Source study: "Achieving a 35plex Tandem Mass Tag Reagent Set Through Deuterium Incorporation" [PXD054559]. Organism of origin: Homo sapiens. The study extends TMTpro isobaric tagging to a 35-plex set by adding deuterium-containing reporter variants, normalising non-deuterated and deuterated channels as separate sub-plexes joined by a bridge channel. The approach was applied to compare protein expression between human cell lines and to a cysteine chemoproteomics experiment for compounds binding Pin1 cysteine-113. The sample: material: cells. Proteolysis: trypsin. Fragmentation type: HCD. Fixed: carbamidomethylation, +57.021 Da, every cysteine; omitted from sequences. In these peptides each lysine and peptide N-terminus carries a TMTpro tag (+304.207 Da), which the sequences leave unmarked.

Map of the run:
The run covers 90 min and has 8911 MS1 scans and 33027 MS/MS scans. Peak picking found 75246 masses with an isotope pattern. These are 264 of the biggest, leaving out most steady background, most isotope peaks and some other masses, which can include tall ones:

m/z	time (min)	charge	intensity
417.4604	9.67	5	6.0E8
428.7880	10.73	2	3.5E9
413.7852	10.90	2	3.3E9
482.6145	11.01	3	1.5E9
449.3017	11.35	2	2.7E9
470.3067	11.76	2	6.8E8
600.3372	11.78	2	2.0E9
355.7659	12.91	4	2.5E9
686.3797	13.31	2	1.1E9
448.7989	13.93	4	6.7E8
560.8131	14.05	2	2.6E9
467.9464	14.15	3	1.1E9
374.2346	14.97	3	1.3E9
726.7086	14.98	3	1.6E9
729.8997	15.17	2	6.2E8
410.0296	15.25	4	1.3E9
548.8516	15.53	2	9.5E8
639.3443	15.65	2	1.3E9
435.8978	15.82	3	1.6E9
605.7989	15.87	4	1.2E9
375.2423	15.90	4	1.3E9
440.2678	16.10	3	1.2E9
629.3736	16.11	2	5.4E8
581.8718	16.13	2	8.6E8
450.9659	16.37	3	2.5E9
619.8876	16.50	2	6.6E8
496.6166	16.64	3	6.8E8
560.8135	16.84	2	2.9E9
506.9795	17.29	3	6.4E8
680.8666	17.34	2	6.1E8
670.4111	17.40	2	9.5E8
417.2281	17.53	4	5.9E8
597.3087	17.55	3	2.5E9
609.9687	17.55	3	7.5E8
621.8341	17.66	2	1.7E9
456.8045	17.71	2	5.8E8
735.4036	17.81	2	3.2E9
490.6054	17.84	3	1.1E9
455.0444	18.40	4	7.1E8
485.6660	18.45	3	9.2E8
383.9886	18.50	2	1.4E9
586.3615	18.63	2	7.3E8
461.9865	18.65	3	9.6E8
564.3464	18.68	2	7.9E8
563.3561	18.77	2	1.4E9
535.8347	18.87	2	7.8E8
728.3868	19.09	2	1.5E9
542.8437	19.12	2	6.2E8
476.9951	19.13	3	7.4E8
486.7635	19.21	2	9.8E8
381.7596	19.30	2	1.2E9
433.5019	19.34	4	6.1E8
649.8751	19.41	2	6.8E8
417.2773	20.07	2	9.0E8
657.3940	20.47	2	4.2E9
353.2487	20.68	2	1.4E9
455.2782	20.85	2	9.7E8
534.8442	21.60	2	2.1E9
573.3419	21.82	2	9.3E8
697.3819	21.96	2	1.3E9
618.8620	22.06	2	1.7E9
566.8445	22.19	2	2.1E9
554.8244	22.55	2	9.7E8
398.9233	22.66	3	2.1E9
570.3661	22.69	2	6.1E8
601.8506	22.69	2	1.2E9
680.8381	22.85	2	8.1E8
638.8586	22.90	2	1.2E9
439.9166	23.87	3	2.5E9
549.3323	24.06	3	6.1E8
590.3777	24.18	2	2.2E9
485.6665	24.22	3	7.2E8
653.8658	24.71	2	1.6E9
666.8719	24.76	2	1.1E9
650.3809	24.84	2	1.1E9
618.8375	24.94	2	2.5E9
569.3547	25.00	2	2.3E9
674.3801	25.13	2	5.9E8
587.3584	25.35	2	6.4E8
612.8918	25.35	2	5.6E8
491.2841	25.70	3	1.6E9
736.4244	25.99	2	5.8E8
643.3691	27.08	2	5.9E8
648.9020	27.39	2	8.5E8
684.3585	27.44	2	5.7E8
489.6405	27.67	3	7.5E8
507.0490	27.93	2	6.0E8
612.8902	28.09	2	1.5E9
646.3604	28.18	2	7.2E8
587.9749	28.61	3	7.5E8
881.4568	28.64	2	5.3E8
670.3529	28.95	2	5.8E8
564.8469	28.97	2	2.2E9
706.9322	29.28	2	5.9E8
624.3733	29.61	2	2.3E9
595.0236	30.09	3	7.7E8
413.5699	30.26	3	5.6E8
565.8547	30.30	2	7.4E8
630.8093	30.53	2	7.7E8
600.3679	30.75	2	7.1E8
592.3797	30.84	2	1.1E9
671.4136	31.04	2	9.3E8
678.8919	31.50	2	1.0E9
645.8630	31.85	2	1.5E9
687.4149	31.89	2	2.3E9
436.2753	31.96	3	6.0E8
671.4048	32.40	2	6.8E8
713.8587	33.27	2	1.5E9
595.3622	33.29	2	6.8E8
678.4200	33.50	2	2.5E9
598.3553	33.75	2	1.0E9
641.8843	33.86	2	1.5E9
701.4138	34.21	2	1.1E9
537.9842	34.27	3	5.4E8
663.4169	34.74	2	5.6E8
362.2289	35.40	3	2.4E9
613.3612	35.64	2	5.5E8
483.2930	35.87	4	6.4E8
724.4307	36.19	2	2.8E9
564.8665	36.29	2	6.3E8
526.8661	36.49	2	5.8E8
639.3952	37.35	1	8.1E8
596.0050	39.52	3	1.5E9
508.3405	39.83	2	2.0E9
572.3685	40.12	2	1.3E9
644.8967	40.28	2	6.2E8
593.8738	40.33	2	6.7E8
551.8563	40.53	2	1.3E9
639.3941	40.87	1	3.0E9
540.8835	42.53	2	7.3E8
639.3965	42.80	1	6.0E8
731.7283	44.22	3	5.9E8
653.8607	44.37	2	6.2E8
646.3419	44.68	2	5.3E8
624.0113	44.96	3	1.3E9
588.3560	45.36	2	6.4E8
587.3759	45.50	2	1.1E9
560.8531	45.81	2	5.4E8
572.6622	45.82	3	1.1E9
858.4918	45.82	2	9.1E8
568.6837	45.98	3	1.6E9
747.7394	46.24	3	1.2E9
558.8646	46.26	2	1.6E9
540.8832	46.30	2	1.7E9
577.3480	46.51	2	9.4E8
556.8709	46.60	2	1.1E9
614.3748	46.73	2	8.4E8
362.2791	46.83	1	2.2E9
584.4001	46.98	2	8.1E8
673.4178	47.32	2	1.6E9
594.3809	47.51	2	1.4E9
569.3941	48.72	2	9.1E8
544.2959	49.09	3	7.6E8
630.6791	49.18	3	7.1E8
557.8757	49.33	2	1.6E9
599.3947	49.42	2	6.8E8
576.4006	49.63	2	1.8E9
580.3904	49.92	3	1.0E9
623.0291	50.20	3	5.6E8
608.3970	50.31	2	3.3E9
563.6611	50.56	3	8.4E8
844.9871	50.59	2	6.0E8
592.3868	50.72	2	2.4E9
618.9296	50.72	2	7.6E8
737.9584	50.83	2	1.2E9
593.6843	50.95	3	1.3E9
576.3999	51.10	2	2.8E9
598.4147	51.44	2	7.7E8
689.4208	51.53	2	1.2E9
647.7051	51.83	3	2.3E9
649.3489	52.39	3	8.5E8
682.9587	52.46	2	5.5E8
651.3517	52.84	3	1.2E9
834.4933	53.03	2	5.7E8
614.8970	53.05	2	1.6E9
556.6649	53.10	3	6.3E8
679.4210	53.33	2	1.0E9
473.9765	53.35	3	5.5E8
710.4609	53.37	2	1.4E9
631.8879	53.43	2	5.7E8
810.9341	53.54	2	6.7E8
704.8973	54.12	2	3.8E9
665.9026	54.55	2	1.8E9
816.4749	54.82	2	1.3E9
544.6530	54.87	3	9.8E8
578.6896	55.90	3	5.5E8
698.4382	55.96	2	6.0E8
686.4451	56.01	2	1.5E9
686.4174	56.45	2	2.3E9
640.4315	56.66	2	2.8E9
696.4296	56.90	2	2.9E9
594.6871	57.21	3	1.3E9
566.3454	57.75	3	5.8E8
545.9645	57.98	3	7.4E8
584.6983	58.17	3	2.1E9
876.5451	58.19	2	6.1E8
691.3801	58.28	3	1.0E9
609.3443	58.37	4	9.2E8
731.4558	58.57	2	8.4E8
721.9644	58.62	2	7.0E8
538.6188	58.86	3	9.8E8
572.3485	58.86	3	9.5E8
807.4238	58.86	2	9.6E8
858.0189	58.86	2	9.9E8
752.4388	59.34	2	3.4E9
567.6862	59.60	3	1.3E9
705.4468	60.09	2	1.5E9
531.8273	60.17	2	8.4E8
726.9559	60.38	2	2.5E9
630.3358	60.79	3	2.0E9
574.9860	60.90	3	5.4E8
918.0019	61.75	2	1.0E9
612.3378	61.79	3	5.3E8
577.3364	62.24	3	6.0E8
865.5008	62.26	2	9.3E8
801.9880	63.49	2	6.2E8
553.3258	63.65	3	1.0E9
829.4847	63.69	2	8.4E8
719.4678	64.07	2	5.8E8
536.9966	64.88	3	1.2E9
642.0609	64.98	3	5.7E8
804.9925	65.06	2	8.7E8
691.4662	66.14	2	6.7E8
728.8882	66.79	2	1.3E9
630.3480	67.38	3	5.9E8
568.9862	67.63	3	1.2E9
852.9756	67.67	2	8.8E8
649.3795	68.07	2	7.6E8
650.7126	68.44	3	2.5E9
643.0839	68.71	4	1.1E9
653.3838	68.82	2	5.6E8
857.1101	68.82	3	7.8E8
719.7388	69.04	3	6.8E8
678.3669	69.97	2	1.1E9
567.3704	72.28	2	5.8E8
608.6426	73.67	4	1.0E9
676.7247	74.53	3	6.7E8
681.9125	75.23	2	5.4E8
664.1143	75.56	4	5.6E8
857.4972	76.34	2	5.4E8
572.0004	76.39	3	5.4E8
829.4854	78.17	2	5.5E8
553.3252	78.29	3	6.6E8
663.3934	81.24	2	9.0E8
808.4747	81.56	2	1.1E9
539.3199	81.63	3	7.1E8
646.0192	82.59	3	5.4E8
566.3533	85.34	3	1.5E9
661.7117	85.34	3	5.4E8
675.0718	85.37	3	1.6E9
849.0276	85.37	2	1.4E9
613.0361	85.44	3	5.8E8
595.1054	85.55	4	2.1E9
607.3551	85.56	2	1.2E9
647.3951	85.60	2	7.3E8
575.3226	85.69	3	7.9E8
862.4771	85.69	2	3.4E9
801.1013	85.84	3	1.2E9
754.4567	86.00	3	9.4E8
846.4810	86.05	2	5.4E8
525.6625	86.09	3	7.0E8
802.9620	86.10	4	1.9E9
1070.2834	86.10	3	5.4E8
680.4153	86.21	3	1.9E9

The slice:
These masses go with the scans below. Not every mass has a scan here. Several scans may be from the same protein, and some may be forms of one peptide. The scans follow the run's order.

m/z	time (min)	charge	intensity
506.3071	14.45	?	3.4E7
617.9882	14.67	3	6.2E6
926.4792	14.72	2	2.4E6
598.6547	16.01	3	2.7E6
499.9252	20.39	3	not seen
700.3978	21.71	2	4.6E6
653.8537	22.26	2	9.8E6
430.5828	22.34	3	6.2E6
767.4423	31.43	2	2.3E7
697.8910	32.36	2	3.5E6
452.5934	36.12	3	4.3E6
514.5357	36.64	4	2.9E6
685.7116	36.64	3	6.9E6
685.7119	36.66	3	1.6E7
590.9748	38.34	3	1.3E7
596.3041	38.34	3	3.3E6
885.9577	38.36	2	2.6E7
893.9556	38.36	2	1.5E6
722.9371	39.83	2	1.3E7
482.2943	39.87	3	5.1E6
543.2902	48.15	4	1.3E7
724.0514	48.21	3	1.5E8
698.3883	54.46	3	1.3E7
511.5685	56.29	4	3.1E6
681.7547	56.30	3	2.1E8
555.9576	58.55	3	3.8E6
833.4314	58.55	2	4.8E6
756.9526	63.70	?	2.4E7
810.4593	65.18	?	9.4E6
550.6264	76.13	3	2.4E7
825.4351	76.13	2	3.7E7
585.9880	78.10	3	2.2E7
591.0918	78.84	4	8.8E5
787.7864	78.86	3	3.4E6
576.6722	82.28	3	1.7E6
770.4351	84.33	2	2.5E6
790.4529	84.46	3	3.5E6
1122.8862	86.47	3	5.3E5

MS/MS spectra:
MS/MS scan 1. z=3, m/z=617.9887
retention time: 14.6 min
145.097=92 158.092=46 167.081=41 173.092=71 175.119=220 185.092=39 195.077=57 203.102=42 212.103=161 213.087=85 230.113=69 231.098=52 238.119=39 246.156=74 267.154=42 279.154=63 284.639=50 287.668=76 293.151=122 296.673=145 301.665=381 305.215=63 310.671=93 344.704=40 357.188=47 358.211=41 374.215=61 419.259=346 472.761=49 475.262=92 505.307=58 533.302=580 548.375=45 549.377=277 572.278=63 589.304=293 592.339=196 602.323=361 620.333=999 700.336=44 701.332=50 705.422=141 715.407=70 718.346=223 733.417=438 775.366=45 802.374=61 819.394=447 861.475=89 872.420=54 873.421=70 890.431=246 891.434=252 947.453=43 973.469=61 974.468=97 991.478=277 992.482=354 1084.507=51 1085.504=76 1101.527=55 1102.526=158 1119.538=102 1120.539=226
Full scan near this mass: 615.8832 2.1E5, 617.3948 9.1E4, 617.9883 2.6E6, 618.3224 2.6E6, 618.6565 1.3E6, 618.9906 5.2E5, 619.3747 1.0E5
Labelled peaks: y(1) +R = 175.12, y(2) +A = 246.16, y(3) +Q = 374.22, y(4) +T = 475.26, y(5) +N = 589.30, y(6) +E = 718.35, y(7) +T = 819.39, y(8) +A = 890.43, y(9) +T = 991.48, y(10) +Q = 1119.54, b(1) +N = 419.26, b(2) +N = 533.30, b(3) +S = 620.33, b(4) +L = 733.42, b(5) +Q = 861.48, y(1)-NH3 = 158.09, y(3)-NH3 = 357.19, y(5)-NH3 = 572.28, y(6)-H2O = 700.34, y(7)-NH3 = 802.37, y(8)-H2O = 872.42, y(9)-H2O = 973.47, y(10)-H2O = 1101.53, b(3)-H2O = 602.32, b(4)-H2O = 715.41, a(2) = 505.31, a(3) = 592.34, a(4) = 705.42, internal-TA-CO = 145.10, internal-TA = 173.09, internal-TE-CO = 203.10, internal-QT-H2O = 212.10, internal-TE-H2O = 213.09, internal-QT = 230.11, internal-TE = 231.10, intact tag = 305.22, y(8) isotope = 891.43
Hits: {"NNSLQTATENTQAR": "near certain"}
Protein: FK506-binding protein 15 (FKBP15, Q5T1M5)

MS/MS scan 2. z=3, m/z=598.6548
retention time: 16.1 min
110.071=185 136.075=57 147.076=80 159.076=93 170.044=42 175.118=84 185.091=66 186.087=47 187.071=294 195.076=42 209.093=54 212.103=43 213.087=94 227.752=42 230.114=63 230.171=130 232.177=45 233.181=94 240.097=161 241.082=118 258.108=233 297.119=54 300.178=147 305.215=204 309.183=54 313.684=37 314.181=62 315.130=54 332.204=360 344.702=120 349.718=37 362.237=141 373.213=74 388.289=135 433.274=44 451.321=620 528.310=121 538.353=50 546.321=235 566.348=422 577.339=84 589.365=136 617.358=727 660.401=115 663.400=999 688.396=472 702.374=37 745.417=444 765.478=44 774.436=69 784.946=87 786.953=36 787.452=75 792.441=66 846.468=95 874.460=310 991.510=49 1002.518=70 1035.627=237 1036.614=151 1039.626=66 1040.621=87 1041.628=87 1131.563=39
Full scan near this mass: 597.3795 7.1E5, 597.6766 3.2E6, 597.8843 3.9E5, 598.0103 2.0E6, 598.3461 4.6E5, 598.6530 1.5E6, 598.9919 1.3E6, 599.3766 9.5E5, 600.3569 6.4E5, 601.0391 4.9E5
Labelled peaks: y(1) +K = 451.32, y(2) +D = 566.35, y(3) +P = 663.40, y(3) 2+ = 332.20, y(4) +E = 792.44, b(1) +G = 362.24, b(3) +PS = 546.32, b(4) +A = 617.36, b(5) +A = 688.40, b(6) +G = 745.42, b(7) +E = 874.46, b(8) +Q = 1002.52, b(9) +E = 1131.56, y(4)-H2O = 774.44, b(3)-H2O = 528.31, a(4) = 589.37, a(5) = 660.40, a(7) = 846.47, internal-SA = 159.08, internal-PS = 185.09, internal-GE = 187.07, internal-SAA-H2O = 212.10, internal-PD = 213.09, internal-SAA = 230.11, internal-EQ-H2O = 240.10, internal-EQ = 258.11, internal-GEQ-H2O = 297.12, internal-GEQ = 315.13, intact tag = 305.22
Hits: {"GPSAAGEQEPDK": "near certain"}
Protein: Methionine aminopeptidase 2 (METAP2, P50579)

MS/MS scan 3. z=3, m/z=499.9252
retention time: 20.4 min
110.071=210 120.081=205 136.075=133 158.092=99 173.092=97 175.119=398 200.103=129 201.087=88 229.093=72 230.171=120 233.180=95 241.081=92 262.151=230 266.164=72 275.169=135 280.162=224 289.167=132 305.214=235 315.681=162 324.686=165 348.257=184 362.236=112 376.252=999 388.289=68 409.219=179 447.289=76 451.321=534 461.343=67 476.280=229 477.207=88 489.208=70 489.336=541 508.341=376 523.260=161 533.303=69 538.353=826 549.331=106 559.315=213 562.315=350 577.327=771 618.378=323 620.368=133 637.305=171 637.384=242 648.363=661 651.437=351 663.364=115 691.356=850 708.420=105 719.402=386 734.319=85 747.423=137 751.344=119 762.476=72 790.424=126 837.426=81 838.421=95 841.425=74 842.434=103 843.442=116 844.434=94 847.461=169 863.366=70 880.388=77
Labelled peaks: y(1) +R = 175.12, y(2) +S = 262.15, y(3) +F = 409.22, y(4) +N = 523.26, y(5) +N = 637.31, y(6) +N = 751.34, y(7) +E = 880.39, b(1) +A = 376.25, b(2) +L = 489.34, b(3) +E = 618.38, b(4) +E = 747.42, y(1)-NH3 = 158.09, y(6)-NH3 = 734.32, y(7)-NH3 = 863.37, b(5)-H2O = 843.44, b(5)-NH3 = 844.43, a(1) = 348.26, a(2) = 461.34, imm(F) = 120.08, intact tag = 305.21
Hits: {"ALEENNNFSR": "near certain"}
Protein: Stathmin-3 (STMN3, Q9NZ72)

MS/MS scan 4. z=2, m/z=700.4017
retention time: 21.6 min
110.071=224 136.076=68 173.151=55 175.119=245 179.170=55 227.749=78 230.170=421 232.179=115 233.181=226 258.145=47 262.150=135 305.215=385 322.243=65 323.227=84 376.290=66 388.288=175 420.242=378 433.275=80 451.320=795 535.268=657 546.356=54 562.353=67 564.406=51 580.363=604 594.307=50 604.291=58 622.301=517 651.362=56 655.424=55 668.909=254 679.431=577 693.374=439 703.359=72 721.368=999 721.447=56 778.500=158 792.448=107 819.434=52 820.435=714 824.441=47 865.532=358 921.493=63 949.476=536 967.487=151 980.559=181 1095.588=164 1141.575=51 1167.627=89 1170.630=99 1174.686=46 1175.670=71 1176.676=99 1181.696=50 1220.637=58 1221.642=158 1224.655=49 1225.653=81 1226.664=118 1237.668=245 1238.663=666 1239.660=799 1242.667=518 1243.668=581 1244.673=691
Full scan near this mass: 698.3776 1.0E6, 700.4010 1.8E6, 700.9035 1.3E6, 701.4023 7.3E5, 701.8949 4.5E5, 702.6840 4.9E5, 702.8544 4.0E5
Labelled peaks: y(1) +K = 451.32, y(2) +E = 580.36, y(3) +V = 679.43, y(4) +V = 778.50, y(5) +S = 865.53, y(6) +D = 980.56, b(1) +D = 420.24, b(2) +D = 535.27, b(3) +S = 622.30, b(4) +V = 721.37, b(5) +V = 820.44, b(6) +E = 949.48, y(2)-H2O = 562.35, b(3)-H2O = 604.29, b(4)-H2O = 703.36, a(3) = 594.31, a(4) = 693.37, a(5) = 792.45, intact tag = 305.22
Hits: {"DDSVVEK": "near certain"}
Protein: Mitochondrial proton/calcium exchanger protein (LETM1, O95202) (or a close relative)

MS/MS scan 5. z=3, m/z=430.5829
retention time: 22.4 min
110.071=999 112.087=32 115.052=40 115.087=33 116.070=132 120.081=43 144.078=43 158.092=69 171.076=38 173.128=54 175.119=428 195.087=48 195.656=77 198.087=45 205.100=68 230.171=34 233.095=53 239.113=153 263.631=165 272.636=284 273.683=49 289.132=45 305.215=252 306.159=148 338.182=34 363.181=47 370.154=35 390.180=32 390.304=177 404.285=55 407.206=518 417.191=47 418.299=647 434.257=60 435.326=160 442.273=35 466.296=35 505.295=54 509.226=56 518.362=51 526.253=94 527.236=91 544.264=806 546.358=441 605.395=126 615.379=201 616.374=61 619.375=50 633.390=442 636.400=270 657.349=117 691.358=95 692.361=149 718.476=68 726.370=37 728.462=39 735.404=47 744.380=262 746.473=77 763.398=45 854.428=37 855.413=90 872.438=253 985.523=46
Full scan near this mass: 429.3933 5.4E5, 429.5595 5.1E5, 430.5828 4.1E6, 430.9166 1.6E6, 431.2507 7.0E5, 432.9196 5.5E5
Labelled peaks: y(1) +R = 175.12, y(2) +M = 306.16, y(3) +T = 407.21, y(4) +H = 544.26, y(4) 2+ = 272.64, y(5) +I = 657.35, y(6) +S = 744.38, y(7) +Q = 872.44, b(1) +L = 418.30, b(2) +Q = 546.36, b(3) +S = 633.39, b(4) +I = 746.47, b(5) 2+ +H = 442.27, y(1)-NH3 = 158.09, y(2)-NH3 = 289.13, y(3)-NH3 = 390.18, y(4)-H2O = 526.25, y(4)-NH3 = 527.24, y(4)-H2O 2+ = 263.63, y(6)-H2O = 726.37, y(7)-H2O = 854.43, y(7)-NH3 = 855.41, b(3)-H2O = 615.38, b(4)-H2O = 728.46, a(1) = 390.30, a(2) = 518.36, a(3) = 605.40, a(4) = 718.48, internal-TM-CO = 205.10, internal-TM = 233.10, internal-HT = 239.11, internal-SIH = 338.18, internal-HTM = 370.15, imm(H) = 110.07, imm(R-NH3) = 112.09, intact tag = 305.22
Hits: {"LQSIHTMR": "near certain"}
Protein: Integrator complex subunit 4 (INTS4, Q96HW7)

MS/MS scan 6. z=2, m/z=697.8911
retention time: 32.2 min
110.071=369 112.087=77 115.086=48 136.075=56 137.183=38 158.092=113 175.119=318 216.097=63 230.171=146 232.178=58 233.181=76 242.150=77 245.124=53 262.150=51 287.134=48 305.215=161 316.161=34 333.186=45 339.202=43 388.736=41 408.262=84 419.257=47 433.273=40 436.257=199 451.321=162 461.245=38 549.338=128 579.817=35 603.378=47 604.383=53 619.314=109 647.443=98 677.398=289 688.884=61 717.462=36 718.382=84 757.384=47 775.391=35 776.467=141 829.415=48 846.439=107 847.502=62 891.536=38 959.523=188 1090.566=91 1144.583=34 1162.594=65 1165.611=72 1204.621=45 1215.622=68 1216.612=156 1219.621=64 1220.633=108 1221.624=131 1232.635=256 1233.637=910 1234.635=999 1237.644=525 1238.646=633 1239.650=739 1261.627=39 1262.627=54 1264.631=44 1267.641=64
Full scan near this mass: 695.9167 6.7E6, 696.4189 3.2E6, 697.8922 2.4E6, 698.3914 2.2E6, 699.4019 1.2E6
Labelled peaks: y(1) +R = 175.12, y(2) +S = 262.15, y(3) +A = 333.19, y(4) +Q = 461.25, y(6) +AS = 619.31, y(7) +V = 718.38, y(8) +Q = 846.44, y(9) +L = 959.52, b(1) +M = 436.26, b(2) +L = 549.34, b(3) +Q = 677.40, b(4) +V = 776.47, b(5) +A = 847.50, y(1)-NH3 = 158.09, y(2)-NH3 = 245.12, y(3)-NH3 = 316.16, y(8)-NH3 = 829.42, a(1) = 408.26, parent-H2O 2+ = 688.88, internal-ASQ = 287.13, imm(R-NH3) = 112.09, intact tag = 305.22
Hits: {"MLQVASQASR": "near certain"}
Protein: WW domain-binding protein 2 (WBP2, Q969T9)

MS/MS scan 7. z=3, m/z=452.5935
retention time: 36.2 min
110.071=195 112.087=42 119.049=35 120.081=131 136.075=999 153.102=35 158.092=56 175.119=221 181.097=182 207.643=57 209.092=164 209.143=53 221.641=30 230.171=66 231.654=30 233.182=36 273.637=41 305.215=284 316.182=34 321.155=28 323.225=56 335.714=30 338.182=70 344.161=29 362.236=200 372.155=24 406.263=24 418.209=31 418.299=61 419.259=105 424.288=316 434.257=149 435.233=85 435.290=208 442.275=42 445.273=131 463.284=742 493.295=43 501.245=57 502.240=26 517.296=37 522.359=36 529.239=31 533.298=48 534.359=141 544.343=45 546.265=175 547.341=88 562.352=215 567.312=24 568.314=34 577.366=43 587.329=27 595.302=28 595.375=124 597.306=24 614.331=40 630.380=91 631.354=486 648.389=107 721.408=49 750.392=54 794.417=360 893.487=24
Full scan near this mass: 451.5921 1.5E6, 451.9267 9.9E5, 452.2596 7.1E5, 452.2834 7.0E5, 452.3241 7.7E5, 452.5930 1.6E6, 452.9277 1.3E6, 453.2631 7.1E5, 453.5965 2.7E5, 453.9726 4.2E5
Labelled peaks: y(1) +R = 175.12, y(2) +Y = 338.18, y(3) +P = 435.23, y(5) +LT(-h2o) = 631.35, y(5) 2+ = 316.18, y(6) +Y = 794.42, y(7) +V = 893.49, b(1) +G = 362.24, b(2) +T = 463.28, b(3) +V = 562.35, y(1)-NH3 = 158.09, y(2)-NH3 = 321.16, y(3)-NH3 = 418.21, y(4)-NH3 = 501.25, y(5)-NH3 = 614.33, b(2)-H2O = 445.27, b(3)-H2O = 544.34, a(2) = 435.29, a(3) = 534.36, internal-T(-h2o)P-CO = 153.10, internal-T(-h2o)P = 181.10, internal-T(-h2o)PY = 344.16, imm(R-NH3) = 112.09, imm(Y) = 136.08, intact tag = 305.22
Hits: {"GTVYLT(-h2o)PYR": "very likely"}
Protein: WW domain-binding protein 2 (WBP2, Q969T9)

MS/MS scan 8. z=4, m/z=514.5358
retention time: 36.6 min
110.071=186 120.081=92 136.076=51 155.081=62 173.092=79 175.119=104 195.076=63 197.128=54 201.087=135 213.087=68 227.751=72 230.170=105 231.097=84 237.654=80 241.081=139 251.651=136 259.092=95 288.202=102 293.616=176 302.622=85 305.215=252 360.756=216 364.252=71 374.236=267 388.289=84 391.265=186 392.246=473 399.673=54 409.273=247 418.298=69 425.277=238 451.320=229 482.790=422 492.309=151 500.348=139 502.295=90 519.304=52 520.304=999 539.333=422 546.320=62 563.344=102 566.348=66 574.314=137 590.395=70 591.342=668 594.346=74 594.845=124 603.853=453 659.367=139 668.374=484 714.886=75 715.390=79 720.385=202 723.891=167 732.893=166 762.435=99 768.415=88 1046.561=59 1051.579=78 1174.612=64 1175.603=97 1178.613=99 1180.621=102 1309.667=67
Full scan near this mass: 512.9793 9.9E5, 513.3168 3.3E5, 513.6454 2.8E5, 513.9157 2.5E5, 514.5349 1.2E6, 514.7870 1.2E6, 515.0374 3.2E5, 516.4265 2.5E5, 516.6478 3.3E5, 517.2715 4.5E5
Labelled peaks: y(1) +K = 451.32, y(3) 2+ +IR = 360.76, y(4) 2+ +E = 425.28, y(5) 2+ +D = 482.79, y(6) 2+ +I = 539.33, y(7) 2+ +E = 603.85, y(8) 2+ +E = 668.37, y(9) 2+ +E = 732.89, y(10) 2+ +A = 768.42, b(1) +S = 392.25, b(2) +Q = 520.30, b(3) +A = 591.34, b(4) +E = 720.39, y(2)-NH3 = 590.40, y(7)-H2O 2+ = 594.85, y(8)-H2O 2+ = 659.37, y(9)-H2O 2+ = 723.89, b(2)-H2O = 502.30, b(3)-NH3 = 574.31, a(1) = 364.25, a(2) = 492.31, a(3) = 563.34, internal-AE-CO = 173.09, internal-AE = 201.09, internal-EE-CO = 231.10, internal-EE-H2O = 241.08, internal-EE = 259.09, intact tag = 305.22
Hits: {"SQAEEEIDEIRK": "near certain"}
Protein: FK506-binding protein 15 (FKBP15, Q5T1M5)

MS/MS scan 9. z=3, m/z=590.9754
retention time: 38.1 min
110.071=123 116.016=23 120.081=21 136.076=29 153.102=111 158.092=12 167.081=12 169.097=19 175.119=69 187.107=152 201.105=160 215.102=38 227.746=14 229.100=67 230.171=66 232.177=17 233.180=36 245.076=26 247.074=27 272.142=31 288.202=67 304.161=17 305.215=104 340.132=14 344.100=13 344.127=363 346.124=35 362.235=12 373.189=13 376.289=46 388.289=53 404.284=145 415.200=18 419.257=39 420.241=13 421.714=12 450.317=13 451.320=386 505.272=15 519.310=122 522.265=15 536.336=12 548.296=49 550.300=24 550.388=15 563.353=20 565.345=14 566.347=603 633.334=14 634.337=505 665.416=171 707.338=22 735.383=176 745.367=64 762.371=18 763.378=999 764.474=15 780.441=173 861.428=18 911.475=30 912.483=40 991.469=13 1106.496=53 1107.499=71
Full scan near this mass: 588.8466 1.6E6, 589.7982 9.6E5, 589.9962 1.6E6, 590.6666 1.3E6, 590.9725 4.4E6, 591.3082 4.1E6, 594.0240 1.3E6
Labelled peaks: y(1) +K = 451.32, y(2) +D = 566.35, y(3) +V = 665.42, y(4) +D = 780.44, y(5) +M = 911.48, b(1) +V = 404.28, b(2) +D = 519.31, b(3) +D = 634.34, b(4) +E = 763.38, b(6) +PM = 991.47, b(7) +D = 1106.50, b(4)-H2O = 745.37, a(1) = 376.29, a(4) = 735.38, internal-DV-CO = 187.11, internal-PM-CO = 201.11, internal-DV = 215.10, internal-PM = 229.10, internal-DE = 245.08, internal-MD = 247.07, internal-PMD = 344.13, intact tag = 305.22, b(7) isotope = 1107.50
Hits: {"VDDEPMDVDK": "near certain"}
Protein: Protein Red (IK, Q13123)

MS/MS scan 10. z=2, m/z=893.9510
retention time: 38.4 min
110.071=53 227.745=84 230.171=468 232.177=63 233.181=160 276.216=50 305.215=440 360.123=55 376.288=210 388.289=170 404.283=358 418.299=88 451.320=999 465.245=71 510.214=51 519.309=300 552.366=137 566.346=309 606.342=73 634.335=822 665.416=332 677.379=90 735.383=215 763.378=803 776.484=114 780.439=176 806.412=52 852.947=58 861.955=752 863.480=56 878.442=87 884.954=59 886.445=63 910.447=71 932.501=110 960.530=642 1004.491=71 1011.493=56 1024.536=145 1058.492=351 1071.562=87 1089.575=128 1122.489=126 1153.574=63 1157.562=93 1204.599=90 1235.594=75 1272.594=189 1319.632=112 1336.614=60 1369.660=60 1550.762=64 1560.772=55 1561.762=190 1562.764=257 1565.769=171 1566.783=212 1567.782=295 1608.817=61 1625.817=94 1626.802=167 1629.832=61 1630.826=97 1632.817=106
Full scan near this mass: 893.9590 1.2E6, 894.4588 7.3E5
Compared with scan 9, this peptide measures about 15.98 Da heavier. Recurring here: scan 9's b(1), b(2), b(3), b(4), y(1), y(2), y(3) and y(4). Shifted by that mass: that scan's b(7) to 1122.49.
Labelled peaks: y(1) +K = 451.32, y(2) +D = 566.35, y(3) +V = 665.42, y(4) +D = 780.44, y(6) +PM(ox) = 1024.54, y(7) +E = 1153.57, b(1) +V = 404.28, b(2) +D = 519.31, b(3) +D = 634.34, b(4) +E = 763.38, b(7) +PM(ox)D = 1122.49, y(5)-CH4SO = 863.48, y(5)-NH3 = 910.45, y(6)-CH4SO = 960.53, y(7)-CH4SO = 1089.58, y(8)-CH4SO = 1204.60, y(9)-CH4SO = 1319.63, b(7)-CH4SO = 1058.49, b(8)-CH4SO = 1157.56, b(9)-CH4SO = 1272.59, a(1) = 376.29, a(3) = 606.34, a(4) = 735.38, parent-CH4SO 2+ = 861.96, parent-H2O 2+ = 884.95, internal-PM(ox)D = 360.12, intact tag = 305.22
Hits: {"VDDEPM(ox)DVDK": "near certain"}
Protein: Protein Red (IK, Q13123)

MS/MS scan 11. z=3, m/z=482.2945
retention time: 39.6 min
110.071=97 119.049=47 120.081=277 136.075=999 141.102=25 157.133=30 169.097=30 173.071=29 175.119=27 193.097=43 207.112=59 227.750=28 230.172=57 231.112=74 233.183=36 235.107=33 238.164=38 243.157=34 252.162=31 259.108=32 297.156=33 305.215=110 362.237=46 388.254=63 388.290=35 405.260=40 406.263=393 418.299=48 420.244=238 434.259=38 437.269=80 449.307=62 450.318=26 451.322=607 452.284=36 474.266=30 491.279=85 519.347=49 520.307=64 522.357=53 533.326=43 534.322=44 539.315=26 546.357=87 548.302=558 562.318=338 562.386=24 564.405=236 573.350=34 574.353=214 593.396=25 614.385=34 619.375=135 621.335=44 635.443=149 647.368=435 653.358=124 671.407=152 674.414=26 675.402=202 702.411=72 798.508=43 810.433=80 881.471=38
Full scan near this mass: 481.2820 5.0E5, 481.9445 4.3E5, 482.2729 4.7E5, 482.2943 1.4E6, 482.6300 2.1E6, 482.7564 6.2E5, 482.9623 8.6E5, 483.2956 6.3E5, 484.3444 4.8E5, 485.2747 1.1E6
Labelled peaks: y(1) +K = 451.32, y(2) +L = 564.41, y(3) +A = 635.44, y(4) +Y = 798.51, b(1) +D = 420.24, b(2) +Q = 548.30, b(3) +V = 647.37, b(4) +Y = 810.43, b(5) +A = 881.47, a(2) = 520.31, a(3) = 619.38, internal-YA-CO = 207.11, internal-YA = 235.11, imm(Y) = 136.08, intact tag = 305.22
Hits: {"DQVYALK": "near certain"}
Protein: Exportin-7 (XPO7, Q9UIA9)

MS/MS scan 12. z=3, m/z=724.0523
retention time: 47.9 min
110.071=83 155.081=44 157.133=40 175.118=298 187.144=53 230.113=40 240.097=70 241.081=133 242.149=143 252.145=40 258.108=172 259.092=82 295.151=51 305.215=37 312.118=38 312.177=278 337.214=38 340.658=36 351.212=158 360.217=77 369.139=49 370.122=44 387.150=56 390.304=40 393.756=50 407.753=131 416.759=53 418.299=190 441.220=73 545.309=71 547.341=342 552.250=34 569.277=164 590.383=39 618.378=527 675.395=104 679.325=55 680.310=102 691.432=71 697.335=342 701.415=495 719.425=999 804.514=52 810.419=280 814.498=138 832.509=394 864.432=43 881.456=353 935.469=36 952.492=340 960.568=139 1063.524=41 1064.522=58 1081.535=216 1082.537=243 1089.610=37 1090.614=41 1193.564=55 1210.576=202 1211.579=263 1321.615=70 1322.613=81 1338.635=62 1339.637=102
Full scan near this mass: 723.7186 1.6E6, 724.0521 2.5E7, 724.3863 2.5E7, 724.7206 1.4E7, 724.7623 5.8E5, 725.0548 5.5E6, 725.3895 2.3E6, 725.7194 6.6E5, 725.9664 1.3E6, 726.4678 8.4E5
Labelled peaks: y(1) +R = 175.12, y(2) +H = 312.18, y(3) +E = 441.22, y(4) +Q = 569.28, y(5) +Q = 697.34, y(6) +I = 810.42, y(7) +A = 881.46, y(8) +A = 952.49, y(9) +E = 1081.54, y(10) +E = 1210.58, y(11) +Q = 1338.64, b(1) +L = 418.30, b(2) +E = 547.34, b(3) +A = 618.38, b(4) +T = 719.43, b(5) +L = 832.51, b(6) +Q = 960.57, b(7) +E = 1089.61, y(2)-NH3 = 295.15, y(4)-NH3 = 552.25, y(5)-H2O = 679.33, y(5)-NH3 = 680.31, y(5)-NH3 2+ = 340.66, y(7)-NH3 = 864.43, y(8)-NH3 = 935.47, y(9)-H2O = 1063.52, y(11)-NH3 = 1321.62, b(4)-H2O = 701.42, b(5)-H2O = 814.50, a(1) = 390.30, a(3) = 590.38, a(4) = 691.43, a(5) = 804.51, internal-QE-CO = 230.11, internal-QE-H2O = 240.10, internal-EE-H2O = 241.08, internal-LQ = 242.15, internal-QE = 258.11, internal-EE = 259.09, internal-QEE-H2O = 369.14, internal-QEE = 387.15, imm(H) = 110.07, intact tag = 305.22, y(9) isotope = 1082.54, b(7) isotope = 1090.61, y(10) isotope = 1211.58, y(11)-NH3 isotope = 1322.61
Hits: {"LEATLQEEAAIQQEHR": "near certain"}
Protein: Mitochondrial proton/calcium exchanger protein (LETM1, O95202)

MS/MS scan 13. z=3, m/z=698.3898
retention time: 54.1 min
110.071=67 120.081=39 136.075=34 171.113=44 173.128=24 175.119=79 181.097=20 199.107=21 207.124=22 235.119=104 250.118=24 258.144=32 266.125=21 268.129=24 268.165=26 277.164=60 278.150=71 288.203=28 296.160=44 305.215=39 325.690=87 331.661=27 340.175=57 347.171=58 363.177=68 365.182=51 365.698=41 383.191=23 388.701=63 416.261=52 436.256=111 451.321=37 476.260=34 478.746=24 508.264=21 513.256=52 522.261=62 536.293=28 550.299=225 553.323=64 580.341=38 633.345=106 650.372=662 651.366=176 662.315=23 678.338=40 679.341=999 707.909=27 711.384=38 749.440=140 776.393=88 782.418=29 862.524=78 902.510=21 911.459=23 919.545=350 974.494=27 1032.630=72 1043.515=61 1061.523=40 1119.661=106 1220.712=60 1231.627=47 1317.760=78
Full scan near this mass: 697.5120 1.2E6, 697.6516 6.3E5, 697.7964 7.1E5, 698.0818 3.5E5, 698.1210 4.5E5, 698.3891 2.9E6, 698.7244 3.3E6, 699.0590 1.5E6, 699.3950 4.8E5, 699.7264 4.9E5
Labelled peaks: y(1) +R = 175.12, y(2) +I = 288.20, y(3) +Q = 416.26, y(4) +H = 553.32, y(4) 2+ = 277.16, y(5) +P = 650.37, y(5) 2+ = 325.69, y(6) +V = 749.44, y(7) +L = 862.52, y(8) +G = 919.55, y(9) +L = 1032.63, y(10) +S = 1119.66, y(11) +T = 1220.71, y(12) +P = 1317.76, y(13) 2+ +P = 707.91, b(1) +M = 436.26, b(2) +N = 550.30, b(3) +E = 679.34, b(4) +P = 776.39, b(6) +PT = 974.49, b(7) +S = 1061.52, b(9) +LG = 1231.63, y(4)-NH3 = 536.29, y(5)-NH3 = 633.35, b(3)-NH3 = 662.32, b(7)-H2O = 1043.52, internal-LG = 171.11, internal-PT-H2O = 181.10, internal-PT = 199.11, internal-PH-CO = 207.12, internal-PH = 235.12, internal-SLG = 258.14, internal-HQ = 266.13, internal-PPT-H2O = 278.15, internal-PPT = 296.16, internal-PHQ = 363.18, internal-PPTS = 383.19, internal-PHQI = 476.26, imm(H) = 110.07, intact tag = 305.22
Hits: {"MNEPPTSLGLVPHQIR": "near certain"}
Protein: Ubiquitin-like modifier-activating enzyme ATG7 (ATG7, O95352)

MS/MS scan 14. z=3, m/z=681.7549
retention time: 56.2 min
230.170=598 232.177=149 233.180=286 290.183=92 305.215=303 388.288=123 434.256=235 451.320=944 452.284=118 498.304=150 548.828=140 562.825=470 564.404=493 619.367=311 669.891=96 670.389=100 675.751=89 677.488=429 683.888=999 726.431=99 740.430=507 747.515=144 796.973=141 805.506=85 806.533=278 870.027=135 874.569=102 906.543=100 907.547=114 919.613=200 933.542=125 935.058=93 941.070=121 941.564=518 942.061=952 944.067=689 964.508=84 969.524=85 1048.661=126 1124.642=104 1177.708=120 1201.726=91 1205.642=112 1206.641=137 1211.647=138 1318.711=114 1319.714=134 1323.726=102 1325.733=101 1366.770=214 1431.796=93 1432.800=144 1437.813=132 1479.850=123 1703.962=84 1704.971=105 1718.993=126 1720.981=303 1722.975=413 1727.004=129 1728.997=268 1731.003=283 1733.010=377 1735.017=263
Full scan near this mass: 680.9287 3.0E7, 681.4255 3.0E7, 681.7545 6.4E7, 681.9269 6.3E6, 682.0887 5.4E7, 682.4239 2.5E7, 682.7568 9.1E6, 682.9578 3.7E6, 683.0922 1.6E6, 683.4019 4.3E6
Labelled peaks: y(1) +K = 451.32, y(2) +L = 564.40, y(3) +L = 677.49, y(4) +E = 806.53, y(5) +L = 919.61, y(6) +E = 1048.66, y(7) +E = 1177.71, y(8) 2+ +K = 805.51, b(1) +E = 434.26, b(3) 2+ +KE = 498.30, b(4) +E = 1124.64, b(4) 2+ = 562.83, b(5) 2+ +L = 619.37, b(6) +E = 1366.77, b(6) 2+ = 683.89, b(7) +L = 1479.85, b(7) 2+ = 740.43, b(8) 2+ +L = 796.97, parent-H2O 3+ = 675.75, intact tag = 305.22
Hits: {"EKEELELLK": "near certain"}
Protein: Mitochondrial proton/calcium exchanger protein (LETM1, O95202)

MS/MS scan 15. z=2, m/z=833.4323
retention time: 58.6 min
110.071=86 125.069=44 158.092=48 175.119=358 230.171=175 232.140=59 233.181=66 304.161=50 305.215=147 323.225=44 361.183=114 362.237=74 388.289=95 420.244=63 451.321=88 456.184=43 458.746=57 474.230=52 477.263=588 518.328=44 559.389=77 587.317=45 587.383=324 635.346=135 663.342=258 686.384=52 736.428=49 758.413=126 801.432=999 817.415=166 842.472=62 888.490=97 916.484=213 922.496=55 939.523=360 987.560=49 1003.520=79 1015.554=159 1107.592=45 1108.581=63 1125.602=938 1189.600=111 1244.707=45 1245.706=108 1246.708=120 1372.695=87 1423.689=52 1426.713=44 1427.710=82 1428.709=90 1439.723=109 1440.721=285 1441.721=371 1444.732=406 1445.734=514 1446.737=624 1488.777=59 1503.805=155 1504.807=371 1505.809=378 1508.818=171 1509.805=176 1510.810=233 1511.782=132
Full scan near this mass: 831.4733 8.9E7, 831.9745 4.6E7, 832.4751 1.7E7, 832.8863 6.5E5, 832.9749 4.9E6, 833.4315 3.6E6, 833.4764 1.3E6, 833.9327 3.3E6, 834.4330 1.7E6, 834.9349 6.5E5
Labelled peaks: y(1) +R = 175.12, y(2) +E = 304.16, y(9) = 1003.52, y(10) +W = 1189.60, b(1) +G = 362.24, b(2) +D = 477.26, b(3) +W = 663.34, b(5) +PG = 817.42, b(6) +V = 916.48, b(7) +V = 1015.55, y(1)-NH3 = 158.09, y(4)-CH4SO = 474.23, y(5)-CH4SO = 587.32, y(6)-CH4SO = 686.38, y(8)-CH4SO = 842.47, y(9)-CH4SO = 939.52, y(10)-CH4SO = 1125.60, a(3) = 635.35, a(6) = 888.49, a(7) = 987.56, parent-CH4SO 2+ = 801.43, intact tag = 305.22
Hits: {"GDWPGVVLSM(ox)ER": "near certain"}
Protein: Prolyl 3-hydroxylase 1 (P3H1, Q32P28)

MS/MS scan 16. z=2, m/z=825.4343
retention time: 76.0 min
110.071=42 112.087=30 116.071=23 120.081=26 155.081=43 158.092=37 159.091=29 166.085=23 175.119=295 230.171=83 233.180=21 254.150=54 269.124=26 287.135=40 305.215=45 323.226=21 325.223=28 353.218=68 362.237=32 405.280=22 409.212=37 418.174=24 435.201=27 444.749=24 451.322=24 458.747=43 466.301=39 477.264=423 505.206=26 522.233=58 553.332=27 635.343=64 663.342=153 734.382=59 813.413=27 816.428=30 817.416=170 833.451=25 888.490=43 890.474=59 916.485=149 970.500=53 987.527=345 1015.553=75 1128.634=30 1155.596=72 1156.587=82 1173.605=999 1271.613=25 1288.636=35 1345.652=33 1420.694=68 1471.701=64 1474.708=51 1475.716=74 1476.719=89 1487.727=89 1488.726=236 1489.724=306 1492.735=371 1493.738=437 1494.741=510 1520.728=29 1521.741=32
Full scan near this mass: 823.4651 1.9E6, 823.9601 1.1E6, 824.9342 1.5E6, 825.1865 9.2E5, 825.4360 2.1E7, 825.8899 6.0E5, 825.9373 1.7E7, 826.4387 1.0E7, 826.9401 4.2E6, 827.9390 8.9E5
Compared with scan 15, this peptide measures about 16.00 Da lighter. Shared peaks include that scan's b(1), b(2), b(3), b(5), b(6), b(7) and y(1). Moved by the same mass: that scan's y(9) to 987.53, y(10) to 1173.61.
Labelled peaks: y(1) +R = 175.12, y(3) +ME = 435.20, y(4) +S = 522.23, y(6) +VL = 734.38, y(7) +V = 833.45, y(8) +G = 890.47, y(9) +P = 987.53, y(10) +W = 1173.61, y(11) +D = 1288.64, b(1) +G = 362.24, b(2) +D = 477.26, b(3) +W = 663.34, b(5) +PG = 817.42, b(6) +V = 916.49, b(7) +V = 1015.55, b(8) +L = 1128.63, y(1)-NH3 = 158.09, y(2)-NH3 = 287.14, y(3)-NH3 = 418.17, y(4)-NH3 = 505.21, y(9)-NH3 = 970.50, y(10)-H2O = 1155.60, y(10)-NH3 = 1156.59, y(11)-NH3 = 1271.61, a(3) = 635.34, a(6) = 888.49, parent-H2O 2+ = 816.43, internal-PG = 155.08, internal-PGV = 254.15, internal-PGVV = 353.22, internal-PGVVL = 466.30, internal-PGVVLS = 553.33, imm(R-NH3) = 112.09, imm(W) = 159.09, intact tag = 305.22
Hits: {"GDWPGVVLSMER": "near certain"}
Protein: Prolyl 3-hydroxylase 1 (P3H1, Q32P28)

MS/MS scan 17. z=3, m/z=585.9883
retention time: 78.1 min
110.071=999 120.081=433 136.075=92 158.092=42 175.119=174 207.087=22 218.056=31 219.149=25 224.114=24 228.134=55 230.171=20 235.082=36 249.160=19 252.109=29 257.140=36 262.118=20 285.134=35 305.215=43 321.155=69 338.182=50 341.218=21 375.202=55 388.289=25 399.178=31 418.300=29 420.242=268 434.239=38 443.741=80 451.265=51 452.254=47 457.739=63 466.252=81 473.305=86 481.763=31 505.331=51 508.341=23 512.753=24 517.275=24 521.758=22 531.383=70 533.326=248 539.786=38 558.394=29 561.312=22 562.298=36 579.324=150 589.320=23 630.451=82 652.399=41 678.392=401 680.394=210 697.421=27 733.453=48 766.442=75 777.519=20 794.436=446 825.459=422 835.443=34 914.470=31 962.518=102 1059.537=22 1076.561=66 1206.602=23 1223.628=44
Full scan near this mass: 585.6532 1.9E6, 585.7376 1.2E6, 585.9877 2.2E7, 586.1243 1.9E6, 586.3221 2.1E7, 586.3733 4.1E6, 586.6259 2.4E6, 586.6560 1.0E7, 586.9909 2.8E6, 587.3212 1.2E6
Labelled peaks: y(1) +R = 175.12, y(2) +Y = 338.18, y(3) +L = 451.27, y(4) +Q = 579.32, y(5) +V = 678.39, y(6) +F = 825.46, y(7) +H = 962.52, y(7) 2+ = 481.76, y(8) +N = 1076.56, y(9) +F = 1223.63, b(1) +D = 420.24, b(2) +I = 533.33, b(3) +F = 680.39, b(4) +N = 794.44, b(5) 2+ +H = 466.25, b(6) 2+ +F = 539.79, b(7) 2+ +V = 589.32, y(1)-NH3 = 158.09, y(2)-NH3 = 321.16, y(3)-NH3 = 434.24, y(4)-H2O = 561.31, y(4)-NH3 = 562.30, y(8)-NH3 = 1059.54, y(9)-NH3 = 1206.60, b(5)-NH3 = 914.47, b(5)-NH3 2+ = 457.74, a(2) = 505.33, a(3) = 652.40, a(4) = 766.44, internal-NH-CO = 224.11, internal-VQ = 228.13, internal-NH = 252.11, internal-HF-CO = 257.14, internal-FN = 262.12, internal-HF = 285.13, internal-VQL = 341.22, internal-IFN = 375.20, internal-FNH = 399.18, imm(H) = 110.07, imm(F) = 120.08, imm(Y) = 136.08, intact tag = 305.22
Hits: {"DIFNHFVQLYR": "near certain"}
Protein: Zinc finger FYVE domain-containing protein 9 (ZFYVE9, O95405)

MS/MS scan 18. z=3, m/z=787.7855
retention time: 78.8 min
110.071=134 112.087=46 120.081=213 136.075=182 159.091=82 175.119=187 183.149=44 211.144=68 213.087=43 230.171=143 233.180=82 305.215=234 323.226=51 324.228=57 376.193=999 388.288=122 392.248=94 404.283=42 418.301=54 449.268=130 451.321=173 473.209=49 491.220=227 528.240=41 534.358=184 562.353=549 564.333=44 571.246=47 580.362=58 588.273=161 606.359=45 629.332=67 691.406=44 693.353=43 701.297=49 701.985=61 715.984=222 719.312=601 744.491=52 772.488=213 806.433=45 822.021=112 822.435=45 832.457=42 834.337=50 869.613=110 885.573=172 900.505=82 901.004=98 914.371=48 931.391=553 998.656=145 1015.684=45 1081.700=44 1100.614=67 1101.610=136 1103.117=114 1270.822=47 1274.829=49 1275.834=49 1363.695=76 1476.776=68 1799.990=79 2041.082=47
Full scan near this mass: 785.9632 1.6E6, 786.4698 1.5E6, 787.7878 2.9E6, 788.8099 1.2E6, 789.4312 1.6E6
Labelled peaks: y(1) +R = 175.12, y(4) +GSG = 376.19, y(5) +N(deam) = 491.22, y(6) +P = 588.27, y(7) +M = 719.31, y(8) +D = 834.34, y(9) +P = 931.39, y(10) +K = 1363.70, y(11) +L = 1476.78, y(14) +PLL = 1799.99, y(14) 2+ = 900.51, b(1) +S = 392.25, b(2) +G = 449.27, b(3) +L = 562.35, b(5) +PL = 772.49, b(6) +L = 885.57, b(7) +L = 998.66, b(8) 2+ +K = 715.98, b(10) 2+ +PD = 822.02, y(5)-H2O = 473.21, y(6)-NH3 = 571.25, y(7)-H2O = 701.30, y(9)-NH3 = 914.37, a(3) = 534.36, a(5) = 744.49, internal-LP-CO = 183.15, internal-LP = 211.14, internal-PD = 213.09, internal-LPL = 324.23, internal-PLLLK = 869.61, imm(R-NH3) = 112.09, intact tag = 305.22, y(14) 2+ isotope = 901.00
Hits: {"SGLPLLLKPDMPN(deam)GSGR": "near certain"}
Protein: Zinc finger FYVE domain-containing protein 9 (ZFYVE9, O95405)

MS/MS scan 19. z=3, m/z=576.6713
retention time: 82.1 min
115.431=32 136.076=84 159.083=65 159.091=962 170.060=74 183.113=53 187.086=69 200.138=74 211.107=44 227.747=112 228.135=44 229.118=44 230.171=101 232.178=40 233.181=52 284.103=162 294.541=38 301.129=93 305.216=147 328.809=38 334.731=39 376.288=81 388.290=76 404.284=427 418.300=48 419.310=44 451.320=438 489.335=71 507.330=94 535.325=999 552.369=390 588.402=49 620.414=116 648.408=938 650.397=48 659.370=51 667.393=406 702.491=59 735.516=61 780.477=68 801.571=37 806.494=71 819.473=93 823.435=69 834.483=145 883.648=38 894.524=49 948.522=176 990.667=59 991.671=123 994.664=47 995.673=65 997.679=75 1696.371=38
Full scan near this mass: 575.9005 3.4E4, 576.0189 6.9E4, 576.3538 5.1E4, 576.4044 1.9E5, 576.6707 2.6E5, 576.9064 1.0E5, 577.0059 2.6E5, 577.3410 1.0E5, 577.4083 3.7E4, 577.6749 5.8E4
Labelled peaks: y(1) +K = 451.32, y(2) +T = 552.37, y(3) +D = 667.39, y(4) +L = 780.48, y(5) +N = 894.52, b(1) +V = 404.28, b(2) +M = 535.33, b(3) +I = 648.41, b(4) +W = 834.48, b(5) +N = 948.52, a(1) = 376.29, a(2) = 507.33, a(3) = 620.41, a(4) = 806.49, internal-NL-CO = 200.14, internal-NL = 228.14, internal-LD = 229.12, internal-WN = 301.13, imm(W) = 159.09, intact tag = 305.22
Hits: {"VMIWNLDTK": "near certain"}
Protein: Coronin-2A (CORO2A, Q92828)

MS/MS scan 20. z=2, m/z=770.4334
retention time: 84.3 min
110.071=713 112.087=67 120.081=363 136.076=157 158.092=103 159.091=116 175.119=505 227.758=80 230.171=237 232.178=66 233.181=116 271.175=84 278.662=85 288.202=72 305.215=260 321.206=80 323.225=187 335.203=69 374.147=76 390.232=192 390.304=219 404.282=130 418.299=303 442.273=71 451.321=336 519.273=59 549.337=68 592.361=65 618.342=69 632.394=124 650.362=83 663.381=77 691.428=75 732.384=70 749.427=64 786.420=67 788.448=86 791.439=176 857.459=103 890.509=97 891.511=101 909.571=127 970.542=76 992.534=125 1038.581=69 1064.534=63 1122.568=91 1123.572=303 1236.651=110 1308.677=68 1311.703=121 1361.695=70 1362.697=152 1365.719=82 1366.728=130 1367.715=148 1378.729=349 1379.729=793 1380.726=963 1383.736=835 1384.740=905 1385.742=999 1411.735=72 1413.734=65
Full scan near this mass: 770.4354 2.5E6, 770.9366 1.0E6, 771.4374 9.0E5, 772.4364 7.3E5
Labelled peaks: y(1) +R = 175.12, y(2) +L = 288.20, y(5) +FQS = 650.36, y(6) +V = 749.43, y(9) +MNQ = 1122.57, b(1) +I = 418.30, b(2) +M = 549.34, b(3) +N = 663.38, b(4) +Q = 791.44, b(5) +V = 890.51, y(1)-NH3 = 158.09, y(2)-NH3 = 271.18, a(1) = 390.30, imm(R-NH3) = 112.09, imm(F) = 120.08, intact tag = 305.22, b(5) isotope = 891.51
Hits: {"IMNQVFQSLR": "near certain"}
Protein: FK506-binding protein 15 (FKBP15, Q5T1M5)

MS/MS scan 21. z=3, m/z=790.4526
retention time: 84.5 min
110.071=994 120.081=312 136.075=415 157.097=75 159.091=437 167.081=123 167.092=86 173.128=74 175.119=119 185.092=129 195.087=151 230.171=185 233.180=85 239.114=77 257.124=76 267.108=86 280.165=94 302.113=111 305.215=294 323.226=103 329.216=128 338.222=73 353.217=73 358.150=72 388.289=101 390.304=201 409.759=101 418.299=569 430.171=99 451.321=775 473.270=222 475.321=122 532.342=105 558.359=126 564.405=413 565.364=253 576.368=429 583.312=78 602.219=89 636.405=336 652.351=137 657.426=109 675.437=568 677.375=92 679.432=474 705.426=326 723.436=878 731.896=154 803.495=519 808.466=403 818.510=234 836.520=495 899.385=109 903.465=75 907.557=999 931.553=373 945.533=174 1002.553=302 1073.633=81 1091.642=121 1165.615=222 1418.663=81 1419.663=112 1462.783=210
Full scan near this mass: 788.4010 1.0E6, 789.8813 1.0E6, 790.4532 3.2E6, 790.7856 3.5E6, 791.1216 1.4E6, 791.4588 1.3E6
Labelled peaks: y(1) +K = 451.32, y(2) +I = 564.41, y(3) +D = 679.43, y(4) +E = 808.47, y(5) +H = 945.53, y(5) 2+ = 473.27, y(6) +G = 1002.55, y(7) +Y = 1165.62, y(7) 2+ = 583.31, y(10) +PSI = 1462.78, y(10) 2+ = 731.90, b(1) +I = 418.30, b(2) +F = 565.36, b(3) +A = 636.41, b(4) +S = 723.44, b(5) +I = 836.52, b(6) +A = 907.56, b(8) +PS = 1091.64, b(14) 2+ = 903.47, b(4)-H2O = 705.43, b(5)-H2O = 818.51, b(8)-H2O = 1073.63, a(1) = 390.30, internal-PS-CO = 157.10, internal-PS-H2O = 167.08, internal-GH-CO = 167.09, internal-PS = 185.09, internal-GH = 195.09, internal-HE-CO = 239.11, internal-HE = 267.11, internal-YGH = 358.15, imm(H) = 110.07, imm(F) = 120.08, imm(Y) = 136.08, intact tag = 305.22
Hits: {"IFASIAPSIYGHEDIK": "near certain"}
Protein: DNA replication licensing factor MCM2 (MCM2, P49736)

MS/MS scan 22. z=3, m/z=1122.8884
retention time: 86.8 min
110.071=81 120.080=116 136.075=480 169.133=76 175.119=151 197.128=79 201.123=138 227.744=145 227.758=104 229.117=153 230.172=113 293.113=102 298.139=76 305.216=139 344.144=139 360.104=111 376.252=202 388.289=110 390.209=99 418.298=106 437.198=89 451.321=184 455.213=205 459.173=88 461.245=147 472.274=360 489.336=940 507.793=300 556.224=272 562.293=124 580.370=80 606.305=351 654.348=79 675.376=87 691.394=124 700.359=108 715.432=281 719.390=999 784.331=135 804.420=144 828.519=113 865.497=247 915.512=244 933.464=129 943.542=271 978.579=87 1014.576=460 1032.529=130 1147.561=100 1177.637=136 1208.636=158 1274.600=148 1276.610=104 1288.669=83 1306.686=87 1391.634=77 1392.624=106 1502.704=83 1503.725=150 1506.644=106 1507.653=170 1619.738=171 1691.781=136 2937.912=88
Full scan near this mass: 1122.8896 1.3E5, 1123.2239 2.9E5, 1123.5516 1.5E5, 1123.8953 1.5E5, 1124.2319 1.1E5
Labelled peaks: y(1) +R = 175.12, y(3) +SQ = 390.21, y(4) +A = 461.25, y(5) +T = 562.29, y(6) +L = 675.38, y(7) +E = 804.42, y(8) +E = 933.46, y(9) +V = 1032.53, y(10) +D = 1147.56, y(11) +E = 1276.61, y(12) +D = 1391.63, y(13) +D = 1506.64, y(14) +L = 1619.74, b(1) +A = 376.25, b(2) +I = 489.34, b(4) +PE = 715.43, b(5) +L = 828.52, b(6) +D = 943.54, b(7) +A = 1014.58, b(8) +Y = 1177.64, b(9) +E = 1306.69, b(9)-H2O = 1288.67, internal-LD-CO = 201.12, internal-LD = 229.12, internal-YE = 293.11, internal-LDD = 344.14, internal-DDE = 360.10, internal-PELD = 455.21, internal-DEDV = 459.17, imm(Y) = 136.08, intact tag = 305.22, y(13) isotope = 1507.65
Hits: {"AIPELDAYEAEGLALDDEDVEELTASQR": "near certain"}
Protein: DNA replication licensing factor MCM2 (MCM2, P49736)

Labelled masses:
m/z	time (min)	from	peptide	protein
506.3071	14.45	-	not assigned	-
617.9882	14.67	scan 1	NNSLQTATENTQAR	FKBP15
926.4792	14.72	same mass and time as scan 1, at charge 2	NNSLQTATENTQAR	FKBP15
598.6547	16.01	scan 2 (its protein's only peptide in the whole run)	GPSAAGEQEPDK	METAP2 (rests on one peptide)
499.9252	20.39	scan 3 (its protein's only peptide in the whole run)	ALEENNNFSR	STMN3 (rests on one peptide)
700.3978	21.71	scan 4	DDSVVEK	LETM1 (or a close relative)
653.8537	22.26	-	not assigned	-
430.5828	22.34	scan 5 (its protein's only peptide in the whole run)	LQSIHTMR	INTS4 (rests on one peptide)
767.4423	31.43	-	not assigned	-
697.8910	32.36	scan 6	MLQVASQASR	WBP2
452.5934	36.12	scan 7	GTVYLT(-h2o)PYR	WBP2
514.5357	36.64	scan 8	SQAEEEIDEIRK	FKBP15
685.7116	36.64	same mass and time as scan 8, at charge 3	SQAEEEIDEIRK	FKBP15
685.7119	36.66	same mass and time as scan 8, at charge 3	SQAEEEIDEIRK	FKBP15
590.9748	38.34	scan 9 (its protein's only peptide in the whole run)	VDDEPMDVDK	IK (rests on one peptide)
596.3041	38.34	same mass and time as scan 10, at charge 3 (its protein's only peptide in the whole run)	VDDEPM(ox)DVDK	IK (rests on one peptide)
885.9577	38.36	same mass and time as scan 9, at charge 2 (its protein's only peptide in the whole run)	VDDEPMDVDK	IK (rests on one peptide)
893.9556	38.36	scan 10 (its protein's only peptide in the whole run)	VDDEPM(ox)DVDK	IK (rests on one peptide)
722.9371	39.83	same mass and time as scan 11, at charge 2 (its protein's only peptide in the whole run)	DQVYALK	XPO7 (rests on one peptide)
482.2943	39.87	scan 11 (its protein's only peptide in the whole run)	DQVYALK	XPO7 (rests on one peptide)
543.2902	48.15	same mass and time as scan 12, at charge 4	LEATLQEEAAIQQEHR	LETM1
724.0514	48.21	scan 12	LEATLQEEAAIQQEHR	LETM1
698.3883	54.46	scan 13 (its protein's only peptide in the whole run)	MNEPPTSLGLVPHQIR	ATG7 (rests on one peptide)
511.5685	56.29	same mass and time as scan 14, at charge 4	EKEELELLK	LETM1
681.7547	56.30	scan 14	EKEELELLK	LETM1
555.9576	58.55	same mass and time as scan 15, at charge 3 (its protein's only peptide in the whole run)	GDWPGVVLSM(ox)ER	P3H1 (rests on one peptide)
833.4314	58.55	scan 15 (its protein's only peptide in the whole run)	GDWPGVVLSM(ox)ER	P3H1 (rests on one peptide)
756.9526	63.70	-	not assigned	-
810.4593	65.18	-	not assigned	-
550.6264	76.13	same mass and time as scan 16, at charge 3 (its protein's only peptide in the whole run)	GDWPGVVLSMER	P3H1 (rests on one peptide)
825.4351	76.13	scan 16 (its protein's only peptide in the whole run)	GDWPGVVLSMER	P3H1 (rests on one peptide)
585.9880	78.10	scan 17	DIFNHFVQLYR	ZFYVE9
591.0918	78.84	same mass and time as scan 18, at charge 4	SGLPLLLKPDMPN(deam)GSGR	ZFYVE9
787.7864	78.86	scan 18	SGLPLLLKPDMPN(deam)GSGR	ZFYVE9
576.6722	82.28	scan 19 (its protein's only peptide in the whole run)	VMIWNLDTK	CORO2A (rests on one peptide)
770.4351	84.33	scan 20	IMNQVFQSLR	FKBP15
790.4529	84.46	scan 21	IFASIAPSIYGHEDIK	MCM2
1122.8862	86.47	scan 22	AIPELDAYEAEGLALDDEDVEELTASQR	MCM2

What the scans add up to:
- Scans 1, 8 and 20: 3 peptides of FK506-binding protein 15 (FKBP15, Q5T1M5). These scans cover residues 617-630, 755-766 and 890-899 of its 1219 residues.
- Scans 4, 12 and 14: 3 peptides of Mitochondrial proton/calcium exchanger protein (LETM1, O95202). These scans cover residues 116-122, 466-481 and 565-573 of its 739 residues. 1 of the peptides could also come from a close relative.
- Scans 6 and 7: 2 peptides of WW domain-binding protein 2 (WBP2, Q969T9). These scans cover residues 48-56 and 126-135 of its 261 residues.
- Scans 17 and 18: 2 peptides of Zinc finger FYVE domain-containing protein 9 (ZFYVE9, O95405). These scans cover residues 335-351 and 994-1004 of its 1425 residues.
- Scans 21 and 22: 2 peptides of DNA replication licensing factor MCM2 (MCM2, P49736). These scans cover residues 83-110 and 477-492 of its 904 residues.